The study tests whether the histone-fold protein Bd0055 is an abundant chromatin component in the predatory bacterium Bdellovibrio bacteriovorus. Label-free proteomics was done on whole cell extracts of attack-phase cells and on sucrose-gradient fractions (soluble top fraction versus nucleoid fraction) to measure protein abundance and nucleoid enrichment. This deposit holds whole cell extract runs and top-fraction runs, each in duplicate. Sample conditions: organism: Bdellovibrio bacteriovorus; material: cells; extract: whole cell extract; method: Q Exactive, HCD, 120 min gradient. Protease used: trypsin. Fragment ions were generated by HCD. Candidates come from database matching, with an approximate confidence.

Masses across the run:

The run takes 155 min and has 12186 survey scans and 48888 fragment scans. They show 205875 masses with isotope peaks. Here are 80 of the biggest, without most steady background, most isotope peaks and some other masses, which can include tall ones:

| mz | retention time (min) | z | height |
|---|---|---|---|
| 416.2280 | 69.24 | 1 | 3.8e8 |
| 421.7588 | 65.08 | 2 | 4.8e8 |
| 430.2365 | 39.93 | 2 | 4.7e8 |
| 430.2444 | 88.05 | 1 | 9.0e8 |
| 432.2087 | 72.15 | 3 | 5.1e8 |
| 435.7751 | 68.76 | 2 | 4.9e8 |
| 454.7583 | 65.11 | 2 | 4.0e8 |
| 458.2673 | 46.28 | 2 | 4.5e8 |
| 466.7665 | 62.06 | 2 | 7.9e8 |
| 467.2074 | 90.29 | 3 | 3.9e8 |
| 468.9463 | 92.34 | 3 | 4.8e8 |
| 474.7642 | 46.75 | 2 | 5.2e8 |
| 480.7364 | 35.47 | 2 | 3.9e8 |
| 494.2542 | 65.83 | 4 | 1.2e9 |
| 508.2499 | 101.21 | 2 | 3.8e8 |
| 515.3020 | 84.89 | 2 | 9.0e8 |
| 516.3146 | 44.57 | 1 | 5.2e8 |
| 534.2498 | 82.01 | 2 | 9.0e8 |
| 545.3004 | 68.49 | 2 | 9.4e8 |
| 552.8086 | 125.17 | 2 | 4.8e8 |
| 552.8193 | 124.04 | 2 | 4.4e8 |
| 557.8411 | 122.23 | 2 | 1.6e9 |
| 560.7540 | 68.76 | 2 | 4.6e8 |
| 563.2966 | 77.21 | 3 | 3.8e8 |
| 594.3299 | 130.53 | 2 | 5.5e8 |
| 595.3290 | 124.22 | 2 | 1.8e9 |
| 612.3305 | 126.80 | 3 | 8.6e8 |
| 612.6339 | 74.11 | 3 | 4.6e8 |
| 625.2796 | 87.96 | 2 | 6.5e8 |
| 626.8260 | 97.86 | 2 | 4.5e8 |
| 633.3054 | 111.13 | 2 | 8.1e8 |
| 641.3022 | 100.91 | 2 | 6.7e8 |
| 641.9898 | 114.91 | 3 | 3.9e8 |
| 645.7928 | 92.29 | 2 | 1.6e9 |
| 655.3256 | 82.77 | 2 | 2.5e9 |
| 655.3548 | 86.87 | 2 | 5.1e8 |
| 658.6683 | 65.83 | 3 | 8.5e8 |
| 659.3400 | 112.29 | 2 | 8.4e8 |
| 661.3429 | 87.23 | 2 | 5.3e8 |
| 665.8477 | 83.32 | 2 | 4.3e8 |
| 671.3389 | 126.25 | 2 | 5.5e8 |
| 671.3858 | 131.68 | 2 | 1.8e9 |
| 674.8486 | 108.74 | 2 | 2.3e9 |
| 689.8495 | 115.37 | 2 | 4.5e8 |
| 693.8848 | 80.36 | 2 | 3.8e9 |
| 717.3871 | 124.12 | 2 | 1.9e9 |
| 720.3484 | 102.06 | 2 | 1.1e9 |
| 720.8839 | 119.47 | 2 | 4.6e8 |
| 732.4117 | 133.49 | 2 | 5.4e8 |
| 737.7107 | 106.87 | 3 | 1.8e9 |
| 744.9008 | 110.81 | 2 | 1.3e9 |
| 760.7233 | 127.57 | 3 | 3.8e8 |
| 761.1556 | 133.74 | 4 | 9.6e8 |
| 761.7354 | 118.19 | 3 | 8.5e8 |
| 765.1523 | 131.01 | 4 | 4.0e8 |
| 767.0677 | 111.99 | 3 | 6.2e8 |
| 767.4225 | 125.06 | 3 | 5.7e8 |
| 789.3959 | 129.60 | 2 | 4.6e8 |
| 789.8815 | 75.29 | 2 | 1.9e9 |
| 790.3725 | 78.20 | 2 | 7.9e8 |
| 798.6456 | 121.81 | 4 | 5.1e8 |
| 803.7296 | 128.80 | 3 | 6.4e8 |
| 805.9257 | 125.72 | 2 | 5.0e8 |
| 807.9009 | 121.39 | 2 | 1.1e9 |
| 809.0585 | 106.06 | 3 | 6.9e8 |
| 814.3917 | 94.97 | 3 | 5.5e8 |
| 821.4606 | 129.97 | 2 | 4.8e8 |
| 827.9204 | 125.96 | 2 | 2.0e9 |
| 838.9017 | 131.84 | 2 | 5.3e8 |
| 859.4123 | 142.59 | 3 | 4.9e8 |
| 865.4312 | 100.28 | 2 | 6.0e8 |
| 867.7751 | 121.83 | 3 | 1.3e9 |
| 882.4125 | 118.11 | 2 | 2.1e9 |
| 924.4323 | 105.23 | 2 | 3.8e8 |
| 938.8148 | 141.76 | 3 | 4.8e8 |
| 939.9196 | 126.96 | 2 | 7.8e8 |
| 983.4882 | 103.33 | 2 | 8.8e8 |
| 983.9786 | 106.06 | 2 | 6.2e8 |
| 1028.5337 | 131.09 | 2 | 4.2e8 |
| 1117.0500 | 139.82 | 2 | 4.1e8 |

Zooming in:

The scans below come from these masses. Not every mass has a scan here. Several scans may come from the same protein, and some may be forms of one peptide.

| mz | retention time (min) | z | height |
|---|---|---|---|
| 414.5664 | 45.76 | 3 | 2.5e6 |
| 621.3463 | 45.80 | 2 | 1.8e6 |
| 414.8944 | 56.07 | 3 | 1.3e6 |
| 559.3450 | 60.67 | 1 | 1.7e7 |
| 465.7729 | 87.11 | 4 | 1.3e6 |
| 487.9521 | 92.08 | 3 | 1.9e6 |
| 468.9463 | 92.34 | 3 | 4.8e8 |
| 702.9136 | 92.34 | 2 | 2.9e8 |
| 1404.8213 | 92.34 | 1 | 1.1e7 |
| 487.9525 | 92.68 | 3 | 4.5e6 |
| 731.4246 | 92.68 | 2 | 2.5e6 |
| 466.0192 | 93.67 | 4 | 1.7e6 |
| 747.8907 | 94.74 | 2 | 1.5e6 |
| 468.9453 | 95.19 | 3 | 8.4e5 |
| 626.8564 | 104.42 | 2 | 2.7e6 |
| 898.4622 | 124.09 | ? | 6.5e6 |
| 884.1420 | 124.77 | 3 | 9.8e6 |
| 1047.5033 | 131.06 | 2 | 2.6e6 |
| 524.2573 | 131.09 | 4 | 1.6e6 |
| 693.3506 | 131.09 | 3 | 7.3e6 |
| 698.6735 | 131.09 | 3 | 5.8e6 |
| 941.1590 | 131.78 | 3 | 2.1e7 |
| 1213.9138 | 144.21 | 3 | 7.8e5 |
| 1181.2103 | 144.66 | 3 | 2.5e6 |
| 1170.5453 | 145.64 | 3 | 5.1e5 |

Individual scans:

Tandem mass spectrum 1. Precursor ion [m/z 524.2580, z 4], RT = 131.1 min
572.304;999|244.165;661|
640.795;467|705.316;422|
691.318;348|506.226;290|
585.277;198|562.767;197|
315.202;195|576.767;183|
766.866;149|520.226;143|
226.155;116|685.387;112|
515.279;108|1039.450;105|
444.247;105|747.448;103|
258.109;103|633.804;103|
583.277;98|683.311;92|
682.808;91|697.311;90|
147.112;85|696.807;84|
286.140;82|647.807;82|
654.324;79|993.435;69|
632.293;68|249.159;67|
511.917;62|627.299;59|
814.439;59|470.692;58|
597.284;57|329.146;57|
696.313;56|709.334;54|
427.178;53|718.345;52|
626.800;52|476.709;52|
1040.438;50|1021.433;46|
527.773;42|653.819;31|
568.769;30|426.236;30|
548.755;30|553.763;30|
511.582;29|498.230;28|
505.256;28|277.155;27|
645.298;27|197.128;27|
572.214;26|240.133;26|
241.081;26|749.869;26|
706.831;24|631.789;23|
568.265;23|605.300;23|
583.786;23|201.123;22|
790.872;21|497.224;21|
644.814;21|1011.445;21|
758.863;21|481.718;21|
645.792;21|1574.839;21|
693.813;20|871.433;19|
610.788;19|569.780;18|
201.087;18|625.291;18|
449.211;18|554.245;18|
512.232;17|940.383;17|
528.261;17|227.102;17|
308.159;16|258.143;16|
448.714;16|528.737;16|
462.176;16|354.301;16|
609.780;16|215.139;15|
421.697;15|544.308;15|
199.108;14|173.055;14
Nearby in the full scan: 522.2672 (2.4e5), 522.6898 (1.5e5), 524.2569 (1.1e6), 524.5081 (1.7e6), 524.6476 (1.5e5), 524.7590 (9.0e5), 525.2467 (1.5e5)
Best hit: DGIYLPEGGVIQEIGAEAPK, carrying a calcium ion in place of two protons (+37.947 Da) at an undetermined site (confidence 90%)
Protein: Copper-containing nitrite reductase (Bd2608, Q6MK08)
Assignments: 147.11 (y1), 173.06 (b2), 226.16 (y2-H2O), 244.17 (y2), 258.11 (internal-GAE), 258.14 (y5²⁺), 286.14 (b3), 315.20 (y3), 329.15 (internal-GAEA), 426.24 (y4-H2O), 444.25 (y4), 449.21 (b4), 515.28 (y5), 572.30 (y6), 685.39 (y7), 709.33 (y14-H2O²⁺), 718.35 (y14²⁺), 766.87 (y15²⁺), 814.44 (y8), 940.38 (b9), 1011.45 (a10), 1021.43 (b10-H2O), 1039.45 (b10)

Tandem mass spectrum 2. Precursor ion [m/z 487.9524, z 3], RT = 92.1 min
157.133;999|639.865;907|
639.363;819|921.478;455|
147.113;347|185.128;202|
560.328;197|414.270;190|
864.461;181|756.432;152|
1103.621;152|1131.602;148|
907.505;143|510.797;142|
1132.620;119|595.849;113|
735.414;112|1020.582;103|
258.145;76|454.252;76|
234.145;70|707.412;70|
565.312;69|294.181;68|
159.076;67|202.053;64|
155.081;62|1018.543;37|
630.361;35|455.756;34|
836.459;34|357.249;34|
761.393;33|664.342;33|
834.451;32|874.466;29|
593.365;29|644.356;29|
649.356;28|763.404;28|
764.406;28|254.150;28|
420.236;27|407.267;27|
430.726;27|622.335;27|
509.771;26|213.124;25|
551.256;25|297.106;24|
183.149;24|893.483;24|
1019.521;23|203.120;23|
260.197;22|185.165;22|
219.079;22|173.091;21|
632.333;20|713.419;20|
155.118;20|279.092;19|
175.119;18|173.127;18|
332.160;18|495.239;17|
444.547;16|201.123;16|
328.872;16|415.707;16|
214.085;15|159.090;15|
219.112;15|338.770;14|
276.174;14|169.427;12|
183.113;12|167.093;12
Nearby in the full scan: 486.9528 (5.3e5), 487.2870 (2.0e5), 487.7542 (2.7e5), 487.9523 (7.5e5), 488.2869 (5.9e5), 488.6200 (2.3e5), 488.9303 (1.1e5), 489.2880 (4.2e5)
Best hit: AISAVIH(cam)GLEGPIK (confidence 65%); else AISAVIHGLE(cam)GPIK (confidence 10%); else anything else (confidence 25%)
The doubt is over which residue is modified.
Protein: Copper-containing nitrite reductase (Bd2608, Q6MK08), if the peptide is right
Assignments (first sequence): 147.11 (y1), 155.08 (internal-GP), 157.13 (a2), 159.08 (internal-SA), 173.13 (internal-IS-CO), 183.11 (internal-IS-H2O), 185.13 (b2), 201.12 (internal-IS), 254.15 (b3-H2O), 258.15 (internal-SAV), 260.20 (y2), 357.25 (y3), 414.27 (y4), 454.25 (y8²⁺), 510.80 (y9²⁺), 560.33 (y10²⁺), 595.85 (y11²⁺), 630.36 (y12-H2O²⁺), 639.36 (y12²⁺), 639.87 (y12²⁺ M+1), 713.42 (y7), 907.51 (y8), 1020.58 (y9)

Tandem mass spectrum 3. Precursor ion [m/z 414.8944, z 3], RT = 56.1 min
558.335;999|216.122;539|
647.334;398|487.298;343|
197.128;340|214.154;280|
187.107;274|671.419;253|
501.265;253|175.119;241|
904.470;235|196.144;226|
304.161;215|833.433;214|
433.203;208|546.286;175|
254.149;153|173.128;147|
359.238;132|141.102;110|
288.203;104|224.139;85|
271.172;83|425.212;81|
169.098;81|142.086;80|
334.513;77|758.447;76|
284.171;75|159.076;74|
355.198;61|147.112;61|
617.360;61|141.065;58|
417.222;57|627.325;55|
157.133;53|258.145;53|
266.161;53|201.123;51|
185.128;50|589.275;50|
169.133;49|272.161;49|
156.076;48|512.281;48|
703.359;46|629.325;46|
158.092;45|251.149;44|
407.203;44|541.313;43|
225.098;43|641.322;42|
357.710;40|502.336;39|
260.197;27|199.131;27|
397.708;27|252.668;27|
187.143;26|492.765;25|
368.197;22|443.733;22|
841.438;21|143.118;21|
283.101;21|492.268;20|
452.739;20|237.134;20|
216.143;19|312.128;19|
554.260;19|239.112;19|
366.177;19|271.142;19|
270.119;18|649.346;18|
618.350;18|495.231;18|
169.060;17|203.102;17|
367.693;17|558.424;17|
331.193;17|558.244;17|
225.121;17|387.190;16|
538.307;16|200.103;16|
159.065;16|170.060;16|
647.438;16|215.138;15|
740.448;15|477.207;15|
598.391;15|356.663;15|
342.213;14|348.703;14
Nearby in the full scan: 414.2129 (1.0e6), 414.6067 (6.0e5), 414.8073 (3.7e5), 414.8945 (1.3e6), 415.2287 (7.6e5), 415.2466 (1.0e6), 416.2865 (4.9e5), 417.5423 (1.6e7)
Best hit: QIPAK(cm)TLEER (confidence 75%); else anything else (confidence 25%)
Protein: Copper-containing nitrite reductase (Bd2608, Q6MK08), if the peptide is right
Assignments: 158.09 (y1-NH3), 175.12 (y1), 214.15 (a2), 224.14 (b2-H2O), 225.12 (b2-NH3), 304.16 (y2), 334.51 (y8³⁺), 355.20 (internal-PAK(cm)), 417.22 (y6²⁺), 433.20 (y3), 443.73 (y7-H2O²⁺), 452.74 (y7²⁺), 501.27 (y8²⁺), 546.29 (y4), 629.33 (y5-H2O), 647.33 (y5), 833.43 (y6), 904.47 (y7)

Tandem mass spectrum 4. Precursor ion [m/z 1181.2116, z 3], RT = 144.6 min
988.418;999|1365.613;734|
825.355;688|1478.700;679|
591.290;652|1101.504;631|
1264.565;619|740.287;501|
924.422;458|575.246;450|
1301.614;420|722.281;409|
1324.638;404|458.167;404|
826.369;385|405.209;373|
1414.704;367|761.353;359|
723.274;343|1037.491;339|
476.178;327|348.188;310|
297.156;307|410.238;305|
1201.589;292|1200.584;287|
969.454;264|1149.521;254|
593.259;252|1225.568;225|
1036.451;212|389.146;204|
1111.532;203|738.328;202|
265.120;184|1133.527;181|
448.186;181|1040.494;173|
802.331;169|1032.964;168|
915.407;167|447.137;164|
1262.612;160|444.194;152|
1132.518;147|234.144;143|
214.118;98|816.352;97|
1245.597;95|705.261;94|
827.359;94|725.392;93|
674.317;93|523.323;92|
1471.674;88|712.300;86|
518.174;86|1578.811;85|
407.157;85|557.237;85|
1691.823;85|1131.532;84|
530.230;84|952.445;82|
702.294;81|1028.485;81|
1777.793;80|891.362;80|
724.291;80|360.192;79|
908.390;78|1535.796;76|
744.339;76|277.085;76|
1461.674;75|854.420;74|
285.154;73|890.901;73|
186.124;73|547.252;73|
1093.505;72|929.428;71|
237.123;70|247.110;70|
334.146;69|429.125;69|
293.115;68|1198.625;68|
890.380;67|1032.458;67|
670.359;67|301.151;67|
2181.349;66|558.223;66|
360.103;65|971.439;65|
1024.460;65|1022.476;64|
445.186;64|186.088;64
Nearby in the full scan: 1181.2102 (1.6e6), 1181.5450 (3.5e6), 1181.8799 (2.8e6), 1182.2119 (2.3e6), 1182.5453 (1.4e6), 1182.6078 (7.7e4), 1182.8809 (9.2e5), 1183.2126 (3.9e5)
Best hit: EYNSVM(ox)PAQILSDEDAANVLTYIYSM(ox)WGNSK (confidence 99%)
Protein: Copper-containing nitrite reductase (Bd2608, Q6MK08)
Assignments: 186.09 (internal-AN), 186.12 (internal-NV-CO), 214.12 (internal-NV), 234.14 (y2), 247.11 (internal-VM(ox)), 265.12 (a2), 285.15 (internal-ANV), 293.12 (b2), 297.16 (internal-PAQ), 301.15 (internal-NSV), 334.15 (internal-SVM(ox)), 348.19 (y3), 360.10 (internal-DED), 389.15 (b3-H2O), 405.21 (y4), 407.16 (b3), 410.24 (internal-PAQI), 444.19 (internal-M(ox)PAQ), 445.19 (internal-WGNS), 447.14 (internal-SDED), 448.19 (internal-NSVM(ox)), 476.18 (b4-H2O), 523.32 (internal-PAQIL), 575.25 (b5-H2O), 591.29 (y5), 593.26 (b5), 712.30 (a6), 722.28 (b6-H2O), 723.27 (b6-NH3), 738.33 (y6), 740.29 (b6), 761.35 (y7-CH4SO), 825.36 (y7), 890.38 (b8-H2O), 891.36 (b8-NH3), 908.39 (b8), 924.42 (y8-CH4SO), 988.42 (y8), 1036.45 (b9), 1101.50 (y9), 1149.52 (b10), 1245.60 (b11-NH3), 1262.61 (b11), 1264.57 (y10), 1301.61 (y11-CH4SO), 1365.61 (y11), 1414.70 (y12-CH4SO), 1461.67 (y12-NH3), 1478.70 (y12), 1691.82 (y14)

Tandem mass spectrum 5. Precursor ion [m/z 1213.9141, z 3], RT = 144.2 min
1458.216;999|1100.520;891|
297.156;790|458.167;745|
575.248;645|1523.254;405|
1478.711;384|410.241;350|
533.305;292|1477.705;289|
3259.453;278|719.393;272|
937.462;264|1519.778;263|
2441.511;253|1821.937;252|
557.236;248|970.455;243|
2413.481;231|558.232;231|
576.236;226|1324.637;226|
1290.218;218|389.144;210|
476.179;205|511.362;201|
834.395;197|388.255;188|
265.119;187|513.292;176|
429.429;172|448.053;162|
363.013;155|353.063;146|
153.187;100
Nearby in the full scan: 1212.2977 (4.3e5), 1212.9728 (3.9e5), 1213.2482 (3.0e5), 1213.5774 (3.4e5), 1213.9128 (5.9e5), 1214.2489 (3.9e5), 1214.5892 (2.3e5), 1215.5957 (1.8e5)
Best hit: EYNSVMPAQILSDEDAANVLTYIYSMWGNSKK isolated at M+2 (confidence 55%); else anything else (confidence 45%)
Protein: Copper-containing nitrite reductase (Bd2608, Q6MK08), if the peptide is right
Assignments: 265.12 (a2), 297.16 (internal-PAQ), 389.14 (b3-H2O), 410.24 (internal-PAQI), 476.18 (b4-H2O), 533.31 (y5), 575.25 (b5-H2O), 576.24 (b5-NH3), 719.39 (y6), 937.46 (y8), 1100.52 (y9), 1477.71 (y12), 1478.71 (y12 M+1), 1523.25 (y27²⁺), 3259.45 (b29-NH3)

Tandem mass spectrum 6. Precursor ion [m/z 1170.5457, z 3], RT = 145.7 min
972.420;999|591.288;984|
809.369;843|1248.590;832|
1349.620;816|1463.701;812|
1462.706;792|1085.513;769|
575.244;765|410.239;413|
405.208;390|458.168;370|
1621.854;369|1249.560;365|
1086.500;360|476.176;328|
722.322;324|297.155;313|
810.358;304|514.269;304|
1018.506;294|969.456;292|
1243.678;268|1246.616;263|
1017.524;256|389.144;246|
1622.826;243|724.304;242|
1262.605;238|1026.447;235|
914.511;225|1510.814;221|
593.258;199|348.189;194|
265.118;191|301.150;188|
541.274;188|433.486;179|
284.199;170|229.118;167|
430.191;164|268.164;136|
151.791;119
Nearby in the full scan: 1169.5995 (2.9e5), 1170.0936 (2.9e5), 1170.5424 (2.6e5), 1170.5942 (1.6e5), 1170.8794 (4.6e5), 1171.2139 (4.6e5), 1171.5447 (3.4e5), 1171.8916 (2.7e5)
Compared with scan 4, the neutral mass is about 32.00 Da lighter. Shared peaks include scan 4's b5, y3, y4 and y5.
Best hit: EYNSVMPAQILSDEDAANVLTYIYSMWGNSK (confidence 90%)
Protein: Copper-containing nitrite reductase (Bd2608, Q6MK08)
Assignments: 265.12 (a2), 297.16 (internal-PAQ), 301.15 (internal-NSV), 348.19 (y3), 389.14 (b3-H2O), 405.21 (y4), 410.24 (internal-PAQI), 476.18 (b4-H2O), 575.24 (b5-H2O), 591.29 (y5), 593.26 (b5), 722.32 (y6), 724.30 (b6), 809.37 (y7), 972.42 (y8), 1085.51 (y9), 1246.62 (b11), 1248.59 (y10), 1349.62 (y11), 1462.71 (y12), 1463.70 (y12 M+1)

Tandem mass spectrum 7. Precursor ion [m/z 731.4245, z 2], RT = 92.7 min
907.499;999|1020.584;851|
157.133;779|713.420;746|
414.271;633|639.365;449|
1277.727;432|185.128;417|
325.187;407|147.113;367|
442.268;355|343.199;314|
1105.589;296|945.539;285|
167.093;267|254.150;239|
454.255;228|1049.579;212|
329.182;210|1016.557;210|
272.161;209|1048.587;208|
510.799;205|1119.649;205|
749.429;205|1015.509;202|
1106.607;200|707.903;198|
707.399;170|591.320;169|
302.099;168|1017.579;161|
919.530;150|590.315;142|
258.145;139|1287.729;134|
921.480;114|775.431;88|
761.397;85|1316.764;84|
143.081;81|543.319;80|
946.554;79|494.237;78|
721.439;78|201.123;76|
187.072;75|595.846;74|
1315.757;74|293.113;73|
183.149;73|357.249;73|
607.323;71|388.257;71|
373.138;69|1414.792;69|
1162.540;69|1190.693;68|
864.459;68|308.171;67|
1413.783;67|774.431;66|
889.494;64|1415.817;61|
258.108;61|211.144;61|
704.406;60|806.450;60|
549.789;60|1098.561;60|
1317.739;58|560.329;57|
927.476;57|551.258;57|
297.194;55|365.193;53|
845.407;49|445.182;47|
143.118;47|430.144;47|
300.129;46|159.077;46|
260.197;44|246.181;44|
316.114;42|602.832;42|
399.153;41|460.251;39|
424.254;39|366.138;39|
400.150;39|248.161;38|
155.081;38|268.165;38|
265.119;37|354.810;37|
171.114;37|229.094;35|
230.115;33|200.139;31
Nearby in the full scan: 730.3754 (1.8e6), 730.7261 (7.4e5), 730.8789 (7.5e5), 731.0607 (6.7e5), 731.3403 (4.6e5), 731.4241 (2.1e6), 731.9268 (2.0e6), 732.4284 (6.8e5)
Best hit: AISAVIH(cam)GLEGPIK (confidence 90%)
Protein: Copper-containing nitrite reductase (Bd2608, Q6MK08)
Assignments: 143.12 (internal-AV-CO), 147.11 (y1), 155.08 (internal-GP), 157.13 (a2), 159.08 (internal-SA), 171.11 (internal-AV), 183.15 (internal-PI-CO), 185.13 (b2), 187.07 (internal-EG), 201.12 (internal-IS), 211.14 (internal-PI), 254.15 (b3-H2O), 258.15 (internal-SAV), 260.20 (y2), 268.17 (internal-GPI), 272.16 (b3), 308.17 (internal-IH(cam)), 325.19 (b4-H2O), 343.20 (b4), 357.25 (y3), 365.19 (internal-IH(cam)G), 414.27 (y4), 424.25 (b5-H2O), 442.27 (b5), 454.26 (y8²⁺), 494.24 (internal-H(cam)GLE), 510.80 (y9²⁺), 543.32 (y5), 560.33 (y10²⁺), 595.85 (y11²⁺), 639.37 (y12²⁺), 713.42 (y7), 721.44 (a7), 749.43 (b7), 806.45 (b8), 889.49 (y8-H2O), 907.50 (y8), 919.53 (b9), 1020.58 (y9), 1048.59 (b10), 1105.59 (b11), 1119.65 (y10), 1190.69 (y11), 1277.73 (y12), 1315.76 (b13), 1316.76 (b13 M+1)

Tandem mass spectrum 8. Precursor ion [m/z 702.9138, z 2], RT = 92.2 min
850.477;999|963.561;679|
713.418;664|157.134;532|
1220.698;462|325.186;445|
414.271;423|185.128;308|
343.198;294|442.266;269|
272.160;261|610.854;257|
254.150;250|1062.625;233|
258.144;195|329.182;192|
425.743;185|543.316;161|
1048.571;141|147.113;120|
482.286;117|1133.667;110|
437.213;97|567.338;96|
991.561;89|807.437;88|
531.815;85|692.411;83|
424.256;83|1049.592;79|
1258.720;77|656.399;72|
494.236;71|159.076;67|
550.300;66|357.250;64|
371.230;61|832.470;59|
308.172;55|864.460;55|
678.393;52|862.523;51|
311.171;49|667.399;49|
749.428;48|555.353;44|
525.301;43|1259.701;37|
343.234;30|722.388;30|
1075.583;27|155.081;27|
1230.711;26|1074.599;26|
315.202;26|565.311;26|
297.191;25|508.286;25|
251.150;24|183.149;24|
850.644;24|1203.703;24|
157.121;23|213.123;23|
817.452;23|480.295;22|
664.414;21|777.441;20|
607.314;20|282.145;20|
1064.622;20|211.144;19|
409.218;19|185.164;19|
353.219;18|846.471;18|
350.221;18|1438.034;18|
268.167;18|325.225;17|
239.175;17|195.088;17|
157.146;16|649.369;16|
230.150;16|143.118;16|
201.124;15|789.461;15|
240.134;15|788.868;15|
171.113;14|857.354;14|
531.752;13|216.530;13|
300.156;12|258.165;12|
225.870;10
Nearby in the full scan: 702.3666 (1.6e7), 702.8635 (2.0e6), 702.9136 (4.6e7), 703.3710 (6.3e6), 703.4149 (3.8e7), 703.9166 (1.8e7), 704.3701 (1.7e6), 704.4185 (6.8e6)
Relative to scan 7, this peptide measures about 57.02 Da lighter. Recurring here: that scan's b3, b4, b5, y1, y3, y4, y5 and y7. Shifted by that mass: scan 7's b7 to 692.41, b8 to 749.43, b9 to 862.52, b10 to 991.56, b11 to 1048.57.
Best hit: AISAVIHGLEGPIK (confidence 99%)
Protein: Copper-containing nitrite reductase (Bd2608, Q6MK08)
Assignments: 143.12 (internal-AV-CO), 147.11 (y1), 155.08 (internal-GP), 157.13 (a2), 159.08 (internal-SA), 171.11 (internal-AV), 183.15 (internal-PI-CO), 185.13 (b2), 195.09 (internal-HG), 201.12 (internal-IS), 211.14 (internal-PI), 240.13 (internal-SAV-H2O), 251.15 (internal-IH), 254.15 (b3-H2O), 258.14 (internal-SAV), 268.17 (internal-GPI), 272.16 (b3), 282.15 (internal-GLE-H2O), 300.16 (internal-GLE), 308.17 (internal-IHG), 315.20 (a4), 325.19 (b4-H2O), 343.20 (b4), 350.22 (internal-VIH), 357.25 (y3), 371.23 (internal-ISAV), 414.27 (y4), 424.26 (b5-H2O), 425.74 (y8²⁺), 437.21 (internal-HGLE), 442.27 (b5), 482.29 (y9²⁺), 525.30 (y5-H2O), 531.82 (y10²⁺), 543.32 (y5), 555.35 (b6), 567.34 (y11²⁺), 610.85 (y12²⁺), 656.40 (y6), 664.41 (a7), 667.40 (y13²⁺), 692.41 (b7), 713.42 (y7), 749.43 (b8), 832.47 (y8-H2O), 850.48 (y8), 862.52 (b9), 963.56 (y9), 991.56 (b10), 1048.57 (b11), 1062.63 (y10), 1133.67 (y11), 1220.70 (y12), 1258.72 (b13)

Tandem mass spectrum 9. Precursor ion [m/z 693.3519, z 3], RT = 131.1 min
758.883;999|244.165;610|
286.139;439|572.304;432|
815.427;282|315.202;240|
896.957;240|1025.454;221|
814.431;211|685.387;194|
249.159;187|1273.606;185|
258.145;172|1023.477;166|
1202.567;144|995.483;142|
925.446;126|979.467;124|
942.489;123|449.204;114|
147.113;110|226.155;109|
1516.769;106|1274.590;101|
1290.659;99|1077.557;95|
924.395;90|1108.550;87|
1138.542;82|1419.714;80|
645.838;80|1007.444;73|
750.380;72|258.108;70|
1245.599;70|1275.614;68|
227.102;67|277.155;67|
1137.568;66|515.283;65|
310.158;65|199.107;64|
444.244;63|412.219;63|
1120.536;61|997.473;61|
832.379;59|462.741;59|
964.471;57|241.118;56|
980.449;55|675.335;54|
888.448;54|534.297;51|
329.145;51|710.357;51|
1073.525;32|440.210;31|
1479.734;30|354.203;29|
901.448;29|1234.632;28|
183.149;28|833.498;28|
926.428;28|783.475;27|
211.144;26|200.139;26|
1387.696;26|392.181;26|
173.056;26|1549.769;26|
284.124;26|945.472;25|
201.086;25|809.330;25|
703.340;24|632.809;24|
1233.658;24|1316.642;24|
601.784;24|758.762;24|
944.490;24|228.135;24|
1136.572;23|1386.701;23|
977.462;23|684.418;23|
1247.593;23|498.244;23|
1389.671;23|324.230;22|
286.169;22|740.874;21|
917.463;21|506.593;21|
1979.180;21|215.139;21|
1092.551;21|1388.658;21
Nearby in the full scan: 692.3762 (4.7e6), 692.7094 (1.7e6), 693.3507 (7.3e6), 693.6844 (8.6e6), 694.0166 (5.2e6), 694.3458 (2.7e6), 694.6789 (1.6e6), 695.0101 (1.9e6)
Best hit: unassigned

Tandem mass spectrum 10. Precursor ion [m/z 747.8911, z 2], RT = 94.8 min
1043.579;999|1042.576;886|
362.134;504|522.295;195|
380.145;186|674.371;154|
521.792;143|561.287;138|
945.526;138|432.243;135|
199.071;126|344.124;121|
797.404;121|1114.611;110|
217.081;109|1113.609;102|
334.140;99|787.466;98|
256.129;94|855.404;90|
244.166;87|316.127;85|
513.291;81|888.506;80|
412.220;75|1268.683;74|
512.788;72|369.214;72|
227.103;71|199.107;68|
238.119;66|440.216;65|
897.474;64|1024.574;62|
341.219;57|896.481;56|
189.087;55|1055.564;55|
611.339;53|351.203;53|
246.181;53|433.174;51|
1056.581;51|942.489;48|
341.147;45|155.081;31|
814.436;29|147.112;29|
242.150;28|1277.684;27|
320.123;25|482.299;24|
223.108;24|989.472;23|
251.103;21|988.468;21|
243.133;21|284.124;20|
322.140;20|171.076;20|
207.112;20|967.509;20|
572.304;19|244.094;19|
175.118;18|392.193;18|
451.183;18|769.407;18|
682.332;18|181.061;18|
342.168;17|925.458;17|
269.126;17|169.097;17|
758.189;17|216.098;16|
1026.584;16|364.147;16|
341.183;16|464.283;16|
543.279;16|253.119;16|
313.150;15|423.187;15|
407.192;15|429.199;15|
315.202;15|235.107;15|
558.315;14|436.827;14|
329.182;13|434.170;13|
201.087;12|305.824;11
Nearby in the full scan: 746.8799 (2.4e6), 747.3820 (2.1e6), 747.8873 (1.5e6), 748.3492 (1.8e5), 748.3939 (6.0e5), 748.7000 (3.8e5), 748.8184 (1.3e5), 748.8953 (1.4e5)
Compared with scan 1, this peptide measures about 599.24 Da lighter. Shared peaks include that scan's y1, y2, y3, y6 and y8. Shifted by that mass: that scan's b9 to 341.15 (b4 here), b10 to 440.22 (b5 here).
Best hit: PEGGVIQEIGAEAPK (confidence 90%)
Protein: Copper-containing nitrite reductase (Bd2608, Q6MK08)
Assignments: 147.11 (y1), 199.11 (a2), 227.10 (b2), 244.17 (y2), 256.13 (a3), 284.12 (b3), 313.15 (a4), 315.20 (y3), 341.15 (b4), 412.22 (a5), 440.22 (b5), 572.30 (y6), 797.40 (y8-NH3), 814.44 (y8), 925.46 (y9-NH3), 942.49 (y9), 1055.56 (y10), 1268.68 (y13)

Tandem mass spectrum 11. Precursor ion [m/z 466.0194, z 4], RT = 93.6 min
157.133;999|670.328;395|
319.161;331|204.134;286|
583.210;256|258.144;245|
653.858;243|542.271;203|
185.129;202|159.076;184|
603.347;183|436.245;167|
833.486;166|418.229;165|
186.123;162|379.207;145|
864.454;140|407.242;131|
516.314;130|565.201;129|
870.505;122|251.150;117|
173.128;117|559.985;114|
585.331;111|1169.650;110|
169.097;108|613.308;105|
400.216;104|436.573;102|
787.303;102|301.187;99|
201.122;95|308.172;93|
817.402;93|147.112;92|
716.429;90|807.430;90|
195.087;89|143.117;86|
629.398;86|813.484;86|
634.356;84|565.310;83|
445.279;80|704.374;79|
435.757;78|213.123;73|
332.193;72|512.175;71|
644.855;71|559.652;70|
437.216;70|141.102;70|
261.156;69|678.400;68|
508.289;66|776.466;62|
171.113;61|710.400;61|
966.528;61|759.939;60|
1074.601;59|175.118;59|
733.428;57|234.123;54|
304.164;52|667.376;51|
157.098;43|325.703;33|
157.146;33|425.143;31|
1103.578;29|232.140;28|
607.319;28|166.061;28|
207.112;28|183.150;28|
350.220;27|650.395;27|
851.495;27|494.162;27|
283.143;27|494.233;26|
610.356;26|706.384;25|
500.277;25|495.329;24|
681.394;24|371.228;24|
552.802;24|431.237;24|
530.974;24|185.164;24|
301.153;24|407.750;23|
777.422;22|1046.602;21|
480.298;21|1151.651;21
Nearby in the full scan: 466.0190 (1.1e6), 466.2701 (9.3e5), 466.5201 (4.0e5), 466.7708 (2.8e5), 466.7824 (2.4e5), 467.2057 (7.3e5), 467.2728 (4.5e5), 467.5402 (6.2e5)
Relative to scan 7, this peptide measures about 399.21 Da heavier. Shared peaks include scan 7's b2 and y1. Shifted by that mass, divided by the ion's charge: that scan's y4 to 813.48 (y7 here), y8²⁺ to 653.86 (y12²⁺ here), y9²⁺ to 710.40 (y13²⁺ here), y10²⁺ to 759.94 (y14²⁺ here).
Best hit: AISAVIHGLEGPIK(cm)VNGK (confidence 75%); else anything else (confidence 25%)
Protein: Copper-containing nitrite reductase (Bd2608, Q6MK08), if the peptide is right
Assignments: 147.11 (y1), 157.13 (a2), 185.13 (b2), 186.12 (y2-H2O), 204.13 (y2), 258.14 (internal-SAV), 301.15 (y3-NH3), 308.17 (internal-IHG), 350.22 (internal-VIH), 371.23 (internal-ISAV), 400.22 (y4-NH3), 407.24 (y7²⁺), 435.76 (y8²⁺), 436.25 (y12³⁺), 437.22 (internal-HGLE), 500.28 (y9²⁺), 559.65 (y16³⁺), 559.99 (y16³⁺ M+1), 585.33 (y11²⁺), 603.35 (y5), 610.36 (internal-PIK(cm)VN), 644.86 (y12-H2O²⁺), 653.86 (y12²⁺), 667.38 (internal-PIK(cm)VNG), 710.40 (y13²⁺), 716.43 (y6), 759.94 (y14²⁺), 813.48 (y7), 870.51 (y8), 1151.65 (y11-H2O), 1169.65 (y11)

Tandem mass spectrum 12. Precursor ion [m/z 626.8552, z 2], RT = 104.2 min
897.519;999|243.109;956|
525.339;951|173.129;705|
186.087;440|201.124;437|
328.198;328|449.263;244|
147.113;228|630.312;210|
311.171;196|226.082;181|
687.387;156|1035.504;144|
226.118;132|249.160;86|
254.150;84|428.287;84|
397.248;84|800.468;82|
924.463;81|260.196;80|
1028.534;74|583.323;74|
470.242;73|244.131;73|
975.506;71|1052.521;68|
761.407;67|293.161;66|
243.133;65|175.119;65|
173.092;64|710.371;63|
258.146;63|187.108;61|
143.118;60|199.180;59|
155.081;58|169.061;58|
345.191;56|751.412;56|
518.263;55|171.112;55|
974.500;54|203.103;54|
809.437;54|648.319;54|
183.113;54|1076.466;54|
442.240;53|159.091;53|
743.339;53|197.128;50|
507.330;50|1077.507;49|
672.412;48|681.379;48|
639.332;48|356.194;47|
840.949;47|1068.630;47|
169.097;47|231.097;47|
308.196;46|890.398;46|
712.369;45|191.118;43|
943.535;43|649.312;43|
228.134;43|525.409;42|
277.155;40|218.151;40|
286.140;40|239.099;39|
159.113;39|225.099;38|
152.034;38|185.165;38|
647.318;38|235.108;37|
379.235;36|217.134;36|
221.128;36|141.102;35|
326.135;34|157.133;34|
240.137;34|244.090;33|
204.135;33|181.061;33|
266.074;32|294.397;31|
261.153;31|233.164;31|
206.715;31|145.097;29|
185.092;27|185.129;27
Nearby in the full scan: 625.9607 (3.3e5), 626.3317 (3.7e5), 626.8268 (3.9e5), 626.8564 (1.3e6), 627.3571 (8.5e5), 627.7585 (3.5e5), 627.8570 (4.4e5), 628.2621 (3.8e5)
Best hit: GQGLPGAFPPLAK (confidence 99%)
Protein: Copper-containing nitrite reductase (Bd2608, Q6MK08)
Assignments: 143.12 (internal-GL-CO), 147.11 (y1), 155.08 (internal-PG), 157.13 (internal-LA-CO), 169.06 (b2-NH3), 171.11 (internal-GL), 185.13 (internal-LA), 186.09 (b2), 201.12 (y2-NH3), 218.15 (y2), 225.10 (b3-H2O), 226.08 (b3-NH3), 226.12 (internal-PGA), 243.11 (b3), 308.20 (internal-PPL), 328.20 (y6-NH3²⁺), 356.19 (b4), 379.24 (internal-PPLA), 428.29 (y4), 449.26 (y9²⁺), 470.24 (internal-PGAFP), 525.34 (y5), 672.41 (y6), 710.37 (b8-H2O), 800.47 (y8), 897.52 (y9)

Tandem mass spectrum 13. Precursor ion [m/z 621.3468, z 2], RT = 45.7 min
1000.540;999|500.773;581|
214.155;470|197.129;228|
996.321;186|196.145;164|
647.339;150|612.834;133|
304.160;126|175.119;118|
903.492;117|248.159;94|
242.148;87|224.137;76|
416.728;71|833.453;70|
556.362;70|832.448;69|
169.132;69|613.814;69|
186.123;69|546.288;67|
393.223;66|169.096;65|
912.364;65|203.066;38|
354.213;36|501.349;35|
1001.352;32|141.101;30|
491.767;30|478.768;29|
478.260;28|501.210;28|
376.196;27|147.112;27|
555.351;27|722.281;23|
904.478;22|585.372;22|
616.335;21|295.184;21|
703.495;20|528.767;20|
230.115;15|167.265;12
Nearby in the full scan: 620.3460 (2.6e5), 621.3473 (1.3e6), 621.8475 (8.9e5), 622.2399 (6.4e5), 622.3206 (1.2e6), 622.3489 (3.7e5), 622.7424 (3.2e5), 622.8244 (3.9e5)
Best hit: QIPAK(cam)TLEER (confidence 90%)
Protein: Copper-containing nitrite reductase (Bd2608, Q6MK08)
Assignments: 141.10 (internal-PA-CO), 169.10 (internal-PA), 175.12 (y1), 214.16 (a2), 224.14 (b2-H2O), 242.15 (b2), 304.16 (y2), 354.21 (internal-PAK(cam)), 416.73 (y6²⁺), 491.77 (y8-H2O²⁺), 500.77 (y8²⁺), 546.29 (y4), 612.83 (precursor-NH3²⁺), 647.34 (y5), 832.45 (y6), 833.45 (y6 M+1), 903.49 (y7), 1000.54 (y8)

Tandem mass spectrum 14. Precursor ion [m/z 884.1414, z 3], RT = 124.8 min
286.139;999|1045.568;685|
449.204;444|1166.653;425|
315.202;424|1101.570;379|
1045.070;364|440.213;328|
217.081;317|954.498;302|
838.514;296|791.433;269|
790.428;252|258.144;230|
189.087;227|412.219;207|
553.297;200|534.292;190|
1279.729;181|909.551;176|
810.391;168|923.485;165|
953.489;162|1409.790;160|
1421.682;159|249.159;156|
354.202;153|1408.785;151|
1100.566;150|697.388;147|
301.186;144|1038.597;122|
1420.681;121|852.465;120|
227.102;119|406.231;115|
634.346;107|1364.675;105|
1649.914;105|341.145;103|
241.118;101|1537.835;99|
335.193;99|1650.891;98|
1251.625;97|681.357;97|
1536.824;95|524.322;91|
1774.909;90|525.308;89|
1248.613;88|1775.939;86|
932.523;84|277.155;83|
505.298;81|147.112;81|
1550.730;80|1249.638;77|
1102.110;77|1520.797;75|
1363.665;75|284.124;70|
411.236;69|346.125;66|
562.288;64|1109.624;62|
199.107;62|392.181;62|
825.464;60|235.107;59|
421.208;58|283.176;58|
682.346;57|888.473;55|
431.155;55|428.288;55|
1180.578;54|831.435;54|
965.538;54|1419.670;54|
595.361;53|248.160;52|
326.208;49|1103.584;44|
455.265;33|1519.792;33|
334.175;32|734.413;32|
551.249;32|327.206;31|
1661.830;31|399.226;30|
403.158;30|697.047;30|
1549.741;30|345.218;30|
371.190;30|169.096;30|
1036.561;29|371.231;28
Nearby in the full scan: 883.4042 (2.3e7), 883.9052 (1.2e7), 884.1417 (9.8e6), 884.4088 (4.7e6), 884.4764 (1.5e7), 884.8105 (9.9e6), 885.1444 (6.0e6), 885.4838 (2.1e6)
Compared with scan 1, the neutral mass is about 556.40 Da heavier. The peaks in common include scan 1's b3, b4 and y1. Shifted by that mass, divided by the ion's charge: scan 1's y15²⁺ to 1045.07 (y20²⁺ here).
Best hit: DGIYLPEGGVIQEIGAEAPK(cam)QIPAK (confidence 70%); else anything else (confidence 30%)
Protein: Copper-containing nitrite reductase (Bd2608, Q6MK08), if the peptide is right
Assignments: 147.11 (y1), 258.14 (a3), 284.12 (internal-PEG), 286.14 (b3), 315.20 (y3), 334.18 (internal-GIY), 341.15 (internal-PEGG), 371.19 (internal-IQE), 371.23 (y6²⁺), 411.24 (internal-PK(cam)Q), 421.21 (a4), 428.29 (y4), 440.21 (internal-PEGGV), 449.20 (b4), 524.32 (internal-PK(cam)QI), 534.29 (a5), 553.30 (internal-PEGGVI), 562.29 (b5), 825.46 (y15²⁺), 838.51 (y7), 909.55 (y8), 1036.56 (y20-NH3²⁺), 1038.60 (y9), 1045.07 (y20²⁺), 1045.57 (y20²⁺ M+1), 1109.62 (y10), 1166.65 (y11), 1279.73 (y12), 1408.79 (y13), 1409.79 (y13 M+1), 1519.79 (y14-NH3), 1536.82 (y14), 1537.84 (y14 M+1), 1649.91 (y15)

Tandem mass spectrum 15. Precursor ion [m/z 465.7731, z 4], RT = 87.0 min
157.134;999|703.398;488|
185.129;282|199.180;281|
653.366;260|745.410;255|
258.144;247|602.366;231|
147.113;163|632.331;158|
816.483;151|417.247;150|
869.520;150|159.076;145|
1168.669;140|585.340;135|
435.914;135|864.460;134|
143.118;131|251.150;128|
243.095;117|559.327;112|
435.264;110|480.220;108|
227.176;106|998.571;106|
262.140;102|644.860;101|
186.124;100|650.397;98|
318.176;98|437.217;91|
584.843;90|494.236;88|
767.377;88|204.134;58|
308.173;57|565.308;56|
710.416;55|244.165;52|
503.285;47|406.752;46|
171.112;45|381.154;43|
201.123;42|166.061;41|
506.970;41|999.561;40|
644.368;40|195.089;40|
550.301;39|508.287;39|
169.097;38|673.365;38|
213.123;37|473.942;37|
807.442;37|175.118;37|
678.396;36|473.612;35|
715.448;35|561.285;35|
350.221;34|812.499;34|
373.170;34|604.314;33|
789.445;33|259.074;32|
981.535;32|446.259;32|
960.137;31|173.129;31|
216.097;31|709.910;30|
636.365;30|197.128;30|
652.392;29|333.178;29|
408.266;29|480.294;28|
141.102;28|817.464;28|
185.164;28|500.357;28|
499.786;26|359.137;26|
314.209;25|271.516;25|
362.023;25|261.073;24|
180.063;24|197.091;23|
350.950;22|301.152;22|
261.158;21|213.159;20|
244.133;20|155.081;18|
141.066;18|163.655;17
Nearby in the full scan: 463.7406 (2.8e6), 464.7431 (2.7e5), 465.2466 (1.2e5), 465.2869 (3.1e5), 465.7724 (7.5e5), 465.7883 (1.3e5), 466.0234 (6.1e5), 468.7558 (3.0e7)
Compared with scan 7, this peptide measures about 398.23 Da heavier. The peaks in common include scan 7's b2 and y1. Shifted by that mass, divided by the ion's charge: scan 7's y4 to 812.50 (y7 here), y8²⁺ to 653.37 (y12²⁺ here), y9²⁺ to 709.91 (y13²⁺ here).
Best hit: AISAVIHGLEGPIK(cam)VNGK (confidence 90%)
Protein: Copper-containing nitrite reductase (Bd2608, Q6MK08)
Assignments: 141.07 (internal-SA-H2O), 143.12 (internal-AV-CO), 147.11 (y1), 155.08 (internal-GP), 157.13 (a2), 159.08 (internal-SA), 171.11 (internal-AV), 173.13 (internal-IS-CO), 185.13 (b2), 185.16 (internal-VI-CO), 186.12 (y2-H2O), 195.09 (internal-HG), 201.12 (internal-IS), 204.13 (y2), 213.16 (internal-VI), 244.17 (a3), 251.15 (internal-IH), 258.14 (internal-SAV), 301.15 (y3-NH3), 308.17 (internal-IHG), 318.18 (y3), 350.22 (internal-VIH), 406.75 (y7²⁺), 417.25 (y4), 435.26 (y8²⁺), 435.91 (y12³⁺), 437.22 (internal-HGLE), 473.61 (y13³⁺), 473.94 (y13³⁺ M+1), 499.79 (y9²⁺), 559.33 (y16³⁺), 584.84 (y11²⁺), 585.34 (y5-NH3), 602.37 (y5), 644.37 (y12-H2O²⁺), 644.86 (y12-NH3²⁺), 653.37 (y12²⁺), 709.91 (y13²⁺), 715.45 (y6), 812.50 (y7), 869.52 (y8), 981.54 (y9-NH3), 998.57 (y9), 1168.67 (y11)

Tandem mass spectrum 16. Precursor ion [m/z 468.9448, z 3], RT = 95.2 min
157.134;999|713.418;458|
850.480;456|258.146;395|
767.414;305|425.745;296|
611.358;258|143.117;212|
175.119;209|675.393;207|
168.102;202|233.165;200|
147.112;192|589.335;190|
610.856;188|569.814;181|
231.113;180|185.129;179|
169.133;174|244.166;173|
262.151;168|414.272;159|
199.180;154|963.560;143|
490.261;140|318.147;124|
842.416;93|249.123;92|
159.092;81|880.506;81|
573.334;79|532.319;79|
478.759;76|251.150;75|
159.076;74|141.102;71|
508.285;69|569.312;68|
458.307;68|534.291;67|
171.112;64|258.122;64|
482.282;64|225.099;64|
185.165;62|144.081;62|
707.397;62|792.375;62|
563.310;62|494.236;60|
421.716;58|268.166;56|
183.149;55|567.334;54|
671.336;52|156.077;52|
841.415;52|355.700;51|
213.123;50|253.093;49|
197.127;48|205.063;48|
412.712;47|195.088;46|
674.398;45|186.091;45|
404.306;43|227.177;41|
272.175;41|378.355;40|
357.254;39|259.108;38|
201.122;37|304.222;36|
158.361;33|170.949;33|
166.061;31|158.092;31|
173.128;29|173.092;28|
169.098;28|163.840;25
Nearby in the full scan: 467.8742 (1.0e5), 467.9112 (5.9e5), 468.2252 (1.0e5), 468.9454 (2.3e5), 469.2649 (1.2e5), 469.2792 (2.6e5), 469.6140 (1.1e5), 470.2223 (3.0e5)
Same neutral mass as scan 8, in a different charge state, but 3 min later. Recurring here: that scan's y4, y7, y8, y8²⁺, y9, y9²⁺, y11²⁺ and y12²⁺.
Best hit: AISAVIHGLEGPIK (confidence 99%)
Protein: Copper-containing nitrite reductase (Bd2608, Q6MK08)
Assignments: 147.11 (y1), 157.13 (a2), 185.13 (b2), 244.17 (a3), 258.15 (internal-SAV), 268.17 (internal-GPI), 357.25 (y3), 414.27 (y4), 425.75 (y8²⁺), 482.28 (y9²⁺), 567.33 (y11²⁺), 610.86 (y12²⁺), 611.36 (y12²⁺ M+1), 674.40 (b7-H2O), 713.42 (y7), 850.48 (y8), 963.56 (y9)

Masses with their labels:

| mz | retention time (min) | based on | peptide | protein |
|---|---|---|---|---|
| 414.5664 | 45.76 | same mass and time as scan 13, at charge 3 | QIPAK(cam)TLEER | Copper-containing nitrite reductase (Q6MK08) |
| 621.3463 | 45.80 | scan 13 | QIPAK(cam)TLEER | Copper-containing nitrite reductase (Q6MK08) |
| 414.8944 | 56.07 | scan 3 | QIPAK(cm)TLEER (uncertain) | Copper-containing nitrite reductase (Q6MK08), if the peptide is right |
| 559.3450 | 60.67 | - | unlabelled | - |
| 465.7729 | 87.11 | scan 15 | AISAVIHGLEGPIK(cam)VNGK | Copper-containing nitrite reductase (Q6MK08) |
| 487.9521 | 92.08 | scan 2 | AISAVIH(cam)GLEGPIK (uncertain) | Copper-containing nitrite reductase (Q6MK08), if the peptide is right |
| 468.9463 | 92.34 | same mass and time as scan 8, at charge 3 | AISAVIHGLEGPIK | Copper-containing nitrite reductase (Q6MK08) |
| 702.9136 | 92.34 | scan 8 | AISAVIHGLEGPIK | Copper-containing nitrite reductase (Q6MK08) |
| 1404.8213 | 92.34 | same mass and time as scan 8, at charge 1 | AISAVIHGLEGPIK | Copper-containing nitrite reductase (Q6MK08) |
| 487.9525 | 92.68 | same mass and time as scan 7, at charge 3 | AISAVIH(cam)GLEGPIK | Copper-containing nitrite reductase (Q6MK08) |
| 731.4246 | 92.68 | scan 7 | AISAVIH(cam)GLEGPIK | Copper-containing nitrite reductase (Q6MK08) |
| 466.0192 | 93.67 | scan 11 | AISAVIHGLEGPIK(cm)VNGK (uncertain) | Copper-containing nitrite reductase (Q6MK08), if the peptide is right |
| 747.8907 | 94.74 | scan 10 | PEGGVIQEIGAEAPK | Copper-containing nitrite reductase (Q6MK08) |
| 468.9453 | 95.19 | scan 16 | AISAVIHGLEGPIK | Copper-containing nitrite reductase (Q6MK08) |
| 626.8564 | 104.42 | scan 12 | GQGLPGAFPPLAK | Copper-containing nitrite reductase (Q6MK08) |
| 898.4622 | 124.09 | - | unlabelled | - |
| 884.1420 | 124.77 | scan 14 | DGIYLPEGGVIQEIGAEAPK(cam)QIPAK (uncertain) | Copper-containing nitrite reductase (Q6MK08), if the peptide is right |
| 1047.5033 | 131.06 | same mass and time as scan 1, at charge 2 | DGIYLPEGGVIQEIGAEAPK + a calcium ion in place of two protons (+37.947 Da) (site open) | Copper-containing nitrite reductase (Q6MK08) |
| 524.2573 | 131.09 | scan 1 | DGIYLPEGGVIQEIGAEAPK and a calcium ion in place of two protons (+37.947 Da), position not fixed by the fragments | Copper-containing nitrite reductase (Q6MK08) |
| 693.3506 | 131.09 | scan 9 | unlabelled | - |
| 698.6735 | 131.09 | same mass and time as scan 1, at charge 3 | DGIYLPEGGVIQEIGAEAPK + a calcium ion in place of two protons (+37.947 Da) (site open) | Copper-containing nitrite reductase (Q6MK08) |
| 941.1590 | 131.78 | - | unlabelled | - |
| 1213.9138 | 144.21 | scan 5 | EYNSVMPAQILSDEDAANVLTYIYSMWGNSKK isolated at M+2 (uncertain) | Copper-containing nitrite reductase (Q6MK08), if the peptide is right |
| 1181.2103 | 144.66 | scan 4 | EYNSVM(ox)PAQILSDEDAANVLTYIYSM(ox)WGNSK | Copper-containing nitrite reductase (Q6MK08) |
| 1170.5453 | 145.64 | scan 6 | EYNSVMPAQILSDEDAANVLTYIYSMWGNSK | Copper-containing nitrite reductase (Q6MK08) |

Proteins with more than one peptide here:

- Scans 1, 4, 6, 7, 8, 10, 12, 13, 15 and 16: 7 peptides of Copper-containing nitrite reductase (Bd2608, Q6MK08). These scans cover residues 335-364, 384-396 and 406-454 of its 471 residues. Scans 2, 3, 5, 11 and 14 may belong here too.